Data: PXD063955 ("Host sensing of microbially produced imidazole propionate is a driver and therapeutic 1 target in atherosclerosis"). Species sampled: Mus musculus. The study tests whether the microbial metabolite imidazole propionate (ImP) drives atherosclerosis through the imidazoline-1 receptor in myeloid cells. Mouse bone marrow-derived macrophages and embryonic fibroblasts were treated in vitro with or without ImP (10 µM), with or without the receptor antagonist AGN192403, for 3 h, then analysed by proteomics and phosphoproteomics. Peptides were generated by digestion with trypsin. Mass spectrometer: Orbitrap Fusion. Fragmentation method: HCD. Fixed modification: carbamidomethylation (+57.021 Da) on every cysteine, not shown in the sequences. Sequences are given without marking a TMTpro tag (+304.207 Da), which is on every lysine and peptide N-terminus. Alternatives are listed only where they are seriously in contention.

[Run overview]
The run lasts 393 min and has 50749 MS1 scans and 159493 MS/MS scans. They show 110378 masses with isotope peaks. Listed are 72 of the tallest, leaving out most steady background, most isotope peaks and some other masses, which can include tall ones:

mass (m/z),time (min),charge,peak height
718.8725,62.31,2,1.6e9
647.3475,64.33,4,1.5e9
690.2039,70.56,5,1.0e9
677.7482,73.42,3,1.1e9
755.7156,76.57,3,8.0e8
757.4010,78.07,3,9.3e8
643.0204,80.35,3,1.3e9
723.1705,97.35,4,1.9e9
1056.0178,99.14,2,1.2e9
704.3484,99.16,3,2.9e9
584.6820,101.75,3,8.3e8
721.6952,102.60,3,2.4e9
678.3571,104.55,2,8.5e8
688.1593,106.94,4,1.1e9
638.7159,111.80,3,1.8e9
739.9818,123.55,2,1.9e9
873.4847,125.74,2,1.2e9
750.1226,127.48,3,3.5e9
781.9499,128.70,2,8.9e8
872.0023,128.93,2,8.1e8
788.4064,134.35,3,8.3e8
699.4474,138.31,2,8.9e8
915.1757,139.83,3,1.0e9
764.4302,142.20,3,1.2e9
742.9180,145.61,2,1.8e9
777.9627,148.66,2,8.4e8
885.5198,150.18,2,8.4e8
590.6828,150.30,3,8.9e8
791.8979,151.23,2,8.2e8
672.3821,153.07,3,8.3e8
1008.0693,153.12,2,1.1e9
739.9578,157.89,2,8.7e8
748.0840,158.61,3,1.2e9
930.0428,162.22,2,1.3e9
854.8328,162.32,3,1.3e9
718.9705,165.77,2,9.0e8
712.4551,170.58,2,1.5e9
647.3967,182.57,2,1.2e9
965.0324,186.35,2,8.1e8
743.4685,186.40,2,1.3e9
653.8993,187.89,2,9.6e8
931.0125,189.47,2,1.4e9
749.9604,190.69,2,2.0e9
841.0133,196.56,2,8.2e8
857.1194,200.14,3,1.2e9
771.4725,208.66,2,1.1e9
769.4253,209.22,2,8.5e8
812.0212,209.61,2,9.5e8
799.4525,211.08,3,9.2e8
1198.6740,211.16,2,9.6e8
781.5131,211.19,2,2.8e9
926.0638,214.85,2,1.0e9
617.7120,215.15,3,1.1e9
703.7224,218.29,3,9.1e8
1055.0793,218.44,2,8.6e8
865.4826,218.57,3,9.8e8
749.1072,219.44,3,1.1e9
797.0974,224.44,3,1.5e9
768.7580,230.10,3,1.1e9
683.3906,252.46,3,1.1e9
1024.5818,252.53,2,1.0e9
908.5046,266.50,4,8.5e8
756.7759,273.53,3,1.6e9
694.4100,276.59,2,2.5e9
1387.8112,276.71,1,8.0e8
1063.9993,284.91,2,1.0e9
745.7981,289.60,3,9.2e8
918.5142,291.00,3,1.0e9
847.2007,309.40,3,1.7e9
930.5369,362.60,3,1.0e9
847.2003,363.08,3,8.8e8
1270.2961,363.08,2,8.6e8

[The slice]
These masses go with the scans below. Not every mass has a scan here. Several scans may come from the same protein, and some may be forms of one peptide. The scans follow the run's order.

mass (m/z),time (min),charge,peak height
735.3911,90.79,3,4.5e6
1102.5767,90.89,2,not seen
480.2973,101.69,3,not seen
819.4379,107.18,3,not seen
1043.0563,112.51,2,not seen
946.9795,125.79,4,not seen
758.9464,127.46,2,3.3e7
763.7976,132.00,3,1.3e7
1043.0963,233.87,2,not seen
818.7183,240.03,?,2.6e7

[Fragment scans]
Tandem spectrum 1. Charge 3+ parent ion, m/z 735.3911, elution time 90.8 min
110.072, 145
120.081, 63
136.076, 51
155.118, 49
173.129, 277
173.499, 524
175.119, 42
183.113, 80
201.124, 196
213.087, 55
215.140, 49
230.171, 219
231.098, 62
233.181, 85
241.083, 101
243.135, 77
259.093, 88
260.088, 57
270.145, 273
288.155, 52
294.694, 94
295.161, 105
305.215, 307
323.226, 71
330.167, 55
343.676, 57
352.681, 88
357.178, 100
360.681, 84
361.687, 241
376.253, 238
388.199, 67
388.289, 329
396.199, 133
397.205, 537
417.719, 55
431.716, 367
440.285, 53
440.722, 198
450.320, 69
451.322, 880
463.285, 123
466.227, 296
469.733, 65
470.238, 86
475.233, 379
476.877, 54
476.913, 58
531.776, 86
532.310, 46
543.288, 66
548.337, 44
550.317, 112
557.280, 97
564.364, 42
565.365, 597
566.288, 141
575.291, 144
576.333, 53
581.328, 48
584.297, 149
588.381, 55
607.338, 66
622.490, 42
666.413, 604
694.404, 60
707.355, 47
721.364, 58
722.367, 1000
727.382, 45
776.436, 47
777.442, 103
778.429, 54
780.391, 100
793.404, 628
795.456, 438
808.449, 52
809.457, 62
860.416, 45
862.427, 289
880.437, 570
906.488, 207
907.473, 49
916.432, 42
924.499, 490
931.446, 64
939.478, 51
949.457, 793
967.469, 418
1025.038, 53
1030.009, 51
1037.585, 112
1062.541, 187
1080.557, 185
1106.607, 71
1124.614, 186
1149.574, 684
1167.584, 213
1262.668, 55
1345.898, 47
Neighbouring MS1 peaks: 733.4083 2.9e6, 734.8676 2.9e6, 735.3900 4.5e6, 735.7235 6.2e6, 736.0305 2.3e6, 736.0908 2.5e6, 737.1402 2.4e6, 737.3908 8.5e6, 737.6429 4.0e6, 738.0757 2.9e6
Likeliest peptide: ASSGDASSLSIEETNK (99%)
Source protein: U4/U6.U5 tri-snRNP-associated protein 1 (Sart1, Q9Z315)
Identified fragments:
173.13 → SL-CO internal
183.11 → SL-H2O internal
201.12 → SL internal
213.09 → ET-H2O internal
215.14 → IE-CO internal
231.10 → ET internal
241.08 → EE-H2O internal
243.14 → IE internal
259.09 → EE internal
260.09 → SGD internal
270.15 → SSL-H2O internal
288.16 → SSL internal
305.22 → tag ion
330.17 → SIE internal
376.25 → b1
451.32 → y1
463.29 → b2
532.31 → b3-H2O
548.34 → y2-NH3
550.32 → b3
565.37 → y2
607.34 → b4
666.41 → y3
722.37 → b5
777.44 → y4-H2O
778.43 → y4-NH3
793.40 → b6
795.46 → y4
862.43 → b7-H2O
880.44 → b7
906.49 → y5-H2O
907.47 → y5-NH3
924.50 → y5
939.48 → a8
949.46 → b8-H2O
967.47 → b8
1037.59 → y6
1062.54 → b9-H2O
1080.56 → b9
1106.61 → y7-H2O
1124.61 → y7
1149.57 → b10-H2O
1167.58 → b10
1262.67 → b11-H2O

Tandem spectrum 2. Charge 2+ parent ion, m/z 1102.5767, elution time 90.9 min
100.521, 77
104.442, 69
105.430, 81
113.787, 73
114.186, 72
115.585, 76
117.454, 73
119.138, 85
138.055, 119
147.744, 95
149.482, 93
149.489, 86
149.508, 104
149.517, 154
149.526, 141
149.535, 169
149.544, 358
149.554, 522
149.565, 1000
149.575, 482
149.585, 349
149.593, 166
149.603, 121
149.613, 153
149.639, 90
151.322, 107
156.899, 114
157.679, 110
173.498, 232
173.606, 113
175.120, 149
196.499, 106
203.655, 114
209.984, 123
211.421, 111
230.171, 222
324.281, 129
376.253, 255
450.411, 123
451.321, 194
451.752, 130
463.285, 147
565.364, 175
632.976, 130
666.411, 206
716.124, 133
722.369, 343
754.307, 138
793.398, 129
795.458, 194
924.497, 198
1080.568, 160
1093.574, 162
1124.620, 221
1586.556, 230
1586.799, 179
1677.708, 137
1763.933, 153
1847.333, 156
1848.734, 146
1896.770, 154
Same neutral mass as scan 1, in a different charge state and at about the same time. Shared peaks include scan 1's b6, b9, y1, y2, y3, y4, y5 and y7.
Likeliest peptide: ASSGDASSLSIEETNK (99%)
Source protein: U4/U6.U5 tri-snRNP-associated protein 1 (Sart1, Q9Z315)
Identified fragments:
376.25 → b1
451.32 → y1
463.29 → b2
565.36 → y2
666.41 → y3
722.37 → b5
793.40 → b6
795.46 → y4
924.50 → y5
1080.57 → b9
1093.57 → parent-H2O 2+
1124.62 → y7

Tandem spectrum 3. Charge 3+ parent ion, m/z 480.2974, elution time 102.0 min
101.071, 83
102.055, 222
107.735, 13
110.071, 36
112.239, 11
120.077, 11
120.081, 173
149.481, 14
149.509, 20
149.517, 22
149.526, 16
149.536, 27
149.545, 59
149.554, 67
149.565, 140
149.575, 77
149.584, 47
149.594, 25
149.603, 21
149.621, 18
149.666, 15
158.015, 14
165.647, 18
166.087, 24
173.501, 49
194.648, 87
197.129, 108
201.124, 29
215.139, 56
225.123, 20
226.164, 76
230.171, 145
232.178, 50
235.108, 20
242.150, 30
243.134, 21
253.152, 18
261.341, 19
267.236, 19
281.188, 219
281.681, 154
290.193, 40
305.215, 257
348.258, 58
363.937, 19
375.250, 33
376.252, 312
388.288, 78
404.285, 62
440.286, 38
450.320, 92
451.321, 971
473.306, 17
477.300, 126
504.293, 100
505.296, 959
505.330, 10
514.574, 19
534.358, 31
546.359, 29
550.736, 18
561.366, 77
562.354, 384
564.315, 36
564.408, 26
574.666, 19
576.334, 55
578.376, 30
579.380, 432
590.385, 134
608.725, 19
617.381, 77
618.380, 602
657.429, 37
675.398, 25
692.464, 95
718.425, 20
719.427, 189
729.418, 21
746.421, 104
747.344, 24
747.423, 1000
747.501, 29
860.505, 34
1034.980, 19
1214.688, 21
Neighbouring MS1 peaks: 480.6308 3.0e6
Likeliest peptide: AELELQK (60%) or AELEIQK (35%)
The I/L forms fit the peaks equally well.
Source protein: U4/U6.U5 tri-snRNP-associated protein 1 (Sart1, Q9Z315) (or a close relative)
Identified fragments (best match):
101.07 → Imm-Q
102.06 → Imm-E
215.14 → EL-CO internal
225.12 → EL-H2O internal
226.16 → y1 2+
242.15 → LQ internal
243.13 → EL internal
281.68 → y2-NH3 2+
290.19 → y2 2+
305.22 → tag ion
348.26 → a1
376.25 → b1
451.32 → y1
477.30 → a2
505.30 → b2
561.37 → y2-H2O
562.35 → y2-NH3
579.38 → y2
590.39 → a3
618.38 → b3
692.46 → y3
719.43 → a4
729.42 → b4-H2O
747.42 → b4
860.51 → b5

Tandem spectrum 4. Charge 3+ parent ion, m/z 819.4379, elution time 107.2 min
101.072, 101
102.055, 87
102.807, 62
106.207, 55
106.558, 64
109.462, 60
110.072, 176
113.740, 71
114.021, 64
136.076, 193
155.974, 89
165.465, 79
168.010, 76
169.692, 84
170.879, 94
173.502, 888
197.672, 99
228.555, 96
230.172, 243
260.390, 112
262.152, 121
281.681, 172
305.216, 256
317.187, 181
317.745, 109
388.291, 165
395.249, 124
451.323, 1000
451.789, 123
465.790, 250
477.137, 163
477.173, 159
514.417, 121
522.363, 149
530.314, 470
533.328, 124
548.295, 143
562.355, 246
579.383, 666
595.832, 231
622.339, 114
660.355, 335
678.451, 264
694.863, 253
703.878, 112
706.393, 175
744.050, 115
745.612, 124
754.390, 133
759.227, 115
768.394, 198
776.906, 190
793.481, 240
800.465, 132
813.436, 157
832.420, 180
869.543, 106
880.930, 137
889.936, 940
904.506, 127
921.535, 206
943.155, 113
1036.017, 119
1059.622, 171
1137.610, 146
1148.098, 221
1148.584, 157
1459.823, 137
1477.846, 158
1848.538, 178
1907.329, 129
Likeliest peptide: RGDALIEMESEQDVQK (99%)
Source protein: G-rich sequence factor 1 (Grsf1, Q8C5Q4)
Identified fragments:
101.07 → Imm-Q
102.06 → Imm-E
281.68 → y2-NH3 2+
305.22 → tag ion
317.19 → b3 2+
451.32 → y1
465.79 → b6 2+
530.31 → b7 2+
562.36 → y2-NH3
579.38 → y2
595.83 → b8 2+
660.36 → b9 2+
678.45 → y3
694.86 → b10-H2O 2+
703.88 → b10 2+
768.39 → b11 2+
793.48 → y4
800.47 → b5-NH3
813.44 → parent-H2O 3+
832.42 → b12 2+
880.93 → b13-H2O 2+
889.94 → b13 2+
904.51 → y5-NH3
921.54 → y5
1059.62 → b7
1137.61 → y7

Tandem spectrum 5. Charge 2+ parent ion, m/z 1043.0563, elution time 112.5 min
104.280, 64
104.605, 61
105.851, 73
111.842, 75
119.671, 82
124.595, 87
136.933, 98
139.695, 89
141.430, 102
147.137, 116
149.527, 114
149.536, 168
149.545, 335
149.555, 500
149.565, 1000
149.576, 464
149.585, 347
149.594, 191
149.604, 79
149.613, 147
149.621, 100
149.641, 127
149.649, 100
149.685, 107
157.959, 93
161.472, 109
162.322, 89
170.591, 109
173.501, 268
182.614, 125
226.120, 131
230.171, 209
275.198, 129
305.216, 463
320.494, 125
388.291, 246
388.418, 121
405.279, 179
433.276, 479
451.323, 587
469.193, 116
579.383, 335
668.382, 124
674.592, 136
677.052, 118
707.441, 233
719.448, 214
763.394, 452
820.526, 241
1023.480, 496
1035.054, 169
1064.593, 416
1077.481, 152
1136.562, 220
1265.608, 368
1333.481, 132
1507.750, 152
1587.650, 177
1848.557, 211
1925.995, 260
Likeliest peptide: QQSDMELEIQQK (99%)
Source protein: Isoleucine--tRNA ligase, mitochondrial (Iars2, Q8BIJ6)
Identified fragments:
305.22 → tag ion
405.28 → a1
433.28 → b1
451.32 → y1
579.38 → y2
707.44 → y3
763.39 → b4
820.53 → y4
1023.48 → b6
1136.56 → b7
1265.61 → b8

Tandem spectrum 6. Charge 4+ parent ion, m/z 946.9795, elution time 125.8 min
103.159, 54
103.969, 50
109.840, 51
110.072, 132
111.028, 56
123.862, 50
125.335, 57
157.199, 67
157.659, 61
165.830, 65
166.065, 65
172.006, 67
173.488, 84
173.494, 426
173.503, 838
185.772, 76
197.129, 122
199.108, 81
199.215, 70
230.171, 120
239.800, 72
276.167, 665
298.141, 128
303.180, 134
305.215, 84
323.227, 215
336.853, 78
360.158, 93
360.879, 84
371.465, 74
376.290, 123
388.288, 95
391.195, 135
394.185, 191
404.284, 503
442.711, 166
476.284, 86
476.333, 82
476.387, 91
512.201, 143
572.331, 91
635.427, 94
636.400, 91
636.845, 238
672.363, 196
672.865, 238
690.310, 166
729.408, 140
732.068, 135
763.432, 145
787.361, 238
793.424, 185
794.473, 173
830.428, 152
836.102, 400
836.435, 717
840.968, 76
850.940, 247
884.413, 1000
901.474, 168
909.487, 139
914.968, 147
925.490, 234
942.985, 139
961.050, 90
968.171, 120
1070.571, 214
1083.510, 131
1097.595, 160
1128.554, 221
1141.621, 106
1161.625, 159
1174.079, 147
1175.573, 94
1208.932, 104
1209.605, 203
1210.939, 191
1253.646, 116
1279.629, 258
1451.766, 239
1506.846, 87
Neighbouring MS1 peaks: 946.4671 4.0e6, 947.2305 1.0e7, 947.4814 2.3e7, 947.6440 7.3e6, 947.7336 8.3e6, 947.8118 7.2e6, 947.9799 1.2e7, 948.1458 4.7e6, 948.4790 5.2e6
Likeliest peptide: RVPEVEEEALEDEEKDPVAQPPPSDDTR (90%)
Source protein: U4/U6.U5 tri-snRNP-associated protein 1 (Sart1, Q9Z315)
Identified fragments:
276.17 → y2
305.22 → tag ion
391.20 → y3
394.19 → y7 2+
442.71 → y8 2+
512.20 → PPSDD internal
636.85 → b8 2+
672.36 → b9 2+
672.87 → b9 2+ iso1
690.31 → y6
787.36 → y7
793.42 → b11 2+
836.10 → b16 3+
836.44 → b16 3+ iso1
850.94 → b12 2+
884.41 → y8
901.47 → b18 3+
1083.51 → y10
1253.65 → b16 2+
1279.63 → y12

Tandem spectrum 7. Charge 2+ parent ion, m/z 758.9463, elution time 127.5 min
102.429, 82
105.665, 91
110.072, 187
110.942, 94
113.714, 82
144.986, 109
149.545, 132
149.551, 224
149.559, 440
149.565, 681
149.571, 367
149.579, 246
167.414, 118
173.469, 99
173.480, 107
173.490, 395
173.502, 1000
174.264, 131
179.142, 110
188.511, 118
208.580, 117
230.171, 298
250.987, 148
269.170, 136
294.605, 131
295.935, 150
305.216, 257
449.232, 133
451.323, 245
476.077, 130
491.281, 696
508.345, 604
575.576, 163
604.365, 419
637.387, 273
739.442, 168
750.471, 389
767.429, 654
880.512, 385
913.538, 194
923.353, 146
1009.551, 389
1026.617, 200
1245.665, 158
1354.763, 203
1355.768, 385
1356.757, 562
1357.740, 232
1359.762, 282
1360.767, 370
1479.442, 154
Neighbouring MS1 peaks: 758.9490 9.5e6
Likeliest peptide: ADLYLEGK (99%)
Source protein: Isoleucine--tRNA ligase, mitochondrial (Iars2, Q8BIJ6)
Identified fragments:
305.22 → tag ion
451.32 → y1
491.28 → b2
508.35 → y2
604.37 → b3
637.39 → y3
750.47 → y4
767.43 → b4
880.51 → b5
913.54 → y5
1009.55 → b6
1026.62 → y6

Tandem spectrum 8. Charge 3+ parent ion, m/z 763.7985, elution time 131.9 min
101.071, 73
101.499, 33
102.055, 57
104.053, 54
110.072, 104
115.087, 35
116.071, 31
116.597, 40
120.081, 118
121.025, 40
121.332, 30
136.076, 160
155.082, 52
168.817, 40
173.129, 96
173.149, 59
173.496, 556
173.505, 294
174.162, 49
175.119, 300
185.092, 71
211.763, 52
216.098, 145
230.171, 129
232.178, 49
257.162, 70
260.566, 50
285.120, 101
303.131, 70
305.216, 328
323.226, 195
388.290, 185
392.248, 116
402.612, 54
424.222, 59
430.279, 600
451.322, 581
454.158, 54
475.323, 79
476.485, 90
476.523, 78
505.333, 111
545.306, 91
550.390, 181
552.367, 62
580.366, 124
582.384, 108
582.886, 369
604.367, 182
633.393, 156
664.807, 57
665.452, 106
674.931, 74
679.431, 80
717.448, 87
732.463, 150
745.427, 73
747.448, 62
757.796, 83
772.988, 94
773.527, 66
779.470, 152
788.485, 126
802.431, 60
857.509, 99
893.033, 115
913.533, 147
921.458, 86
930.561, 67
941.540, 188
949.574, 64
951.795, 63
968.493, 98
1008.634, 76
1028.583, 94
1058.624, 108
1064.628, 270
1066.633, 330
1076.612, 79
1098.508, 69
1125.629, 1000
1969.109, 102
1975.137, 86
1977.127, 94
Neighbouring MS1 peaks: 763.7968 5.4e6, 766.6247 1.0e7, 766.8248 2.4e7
Likeliest peptide: SLQVKPSPVLSDGVVR (99%)
Source protein: G-rich sequence factor 1 (Grsf1, Q8C5Q4)
Identified fragments:
101.07 → Imm-Q
175.12 → y1
257.16 → y2-NH3
305.22 → tag ion
392.25 → b1
430.28 → y4
505.33 → b2
545.31 → y5
582.89 → b5 2+
633.39 → b3
674.93 → b7 2+
732.46 → b4
745.43 → y7
757.80 → parent-H2O 3+
772.99 → b9 2+
773.53 → LQVK internal
779.47 → y12 2+
893.03 → y14 2+
930.56 → b12 2+
941.54 → y9
949.57 → y15 2+
1028.58 → y10
1125.63 → y11

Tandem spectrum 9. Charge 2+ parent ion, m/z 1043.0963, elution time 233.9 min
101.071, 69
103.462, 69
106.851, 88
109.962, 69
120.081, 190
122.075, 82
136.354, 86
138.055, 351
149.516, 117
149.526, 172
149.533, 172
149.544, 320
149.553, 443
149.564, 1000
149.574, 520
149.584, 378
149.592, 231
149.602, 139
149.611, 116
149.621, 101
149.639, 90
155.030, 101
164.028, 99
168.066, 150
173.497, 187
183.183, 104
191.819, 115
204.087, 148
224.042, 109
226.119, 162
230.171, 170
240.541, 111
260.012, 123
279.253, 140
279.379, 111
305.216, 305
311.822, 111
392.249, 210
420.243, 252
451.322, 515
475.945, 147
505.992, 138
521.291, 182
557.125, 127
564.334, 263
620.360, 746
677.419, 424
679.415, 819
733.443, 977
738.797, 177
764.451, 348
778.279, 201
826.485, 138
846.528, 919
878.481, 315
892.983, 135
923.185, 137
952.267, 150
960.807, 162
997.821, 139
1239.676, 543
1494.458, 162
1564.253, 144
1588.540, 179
Likeliest peptide: DTVLLPQTSFPMK (99%)
Source protein: Isoleucine--tRNA ligase, mitochondrial (Iars2, Q8BIJ6)
Identified fragments:
101.07 → Imm-Q
120.08 → Imm-F
305.22 → tag ion
392.25 → a1
420.24 → b1
451.32 → y1
521.29 → b2
620.36 → b3
679.42 → y3
733.44 → b4
826.49 → y4
846.53 → b5
1239.68 → y8

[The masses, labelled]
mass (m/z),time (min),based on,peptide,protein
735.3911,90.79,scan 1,ASSGDASSLSIEETNK,Sart1
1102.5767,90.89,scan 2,ASSGDASSLSIEETNK,Sart1
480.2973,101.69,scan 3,AELELQK (I or L uncertain),Sart1 (or a close relative)
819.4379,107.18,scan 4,RGDALIEMESEQDVQK,Grsf1
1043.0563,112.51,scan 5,QQSDMELEIQQK,Iars2
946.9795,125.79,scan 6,RVPEVEEEALEDEEKDPVAQPPPSDDTR,Sart1
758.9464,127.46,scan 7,ADLYLEGK,Iars2
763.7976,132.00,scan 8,SLQVKPSPVLSDGVVR,Grsf1
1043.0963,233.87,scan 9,DTVLLPQTSFPMK,Iars2
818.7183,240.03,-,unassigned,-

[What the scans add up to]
- Scans 1, 2, 3 and 6: 3 peptides of U4/U6.U5 tri-snRNP-associated protein 1 (Sart1, Q9Z315). These scans cover residues 110-125, 446-473 and 501-507 of its 806 residues. 1 of the peptides could also come from a close relative.
- Scans 4 and 8: 2 peptides of G-rich sequence factor 1 (Grsf1, Q8C5Q4). These scans cover residues 192-207 and 237-252 of its 479 residues.
- Scans 5, 7 and 9: 3 peptides of Isoleucine--tRNA ligase, mitochondrial (Iars2, Q8BIJ6). These scans cover residues 62-74, 79-90 and 618-625 of its 1012 residues.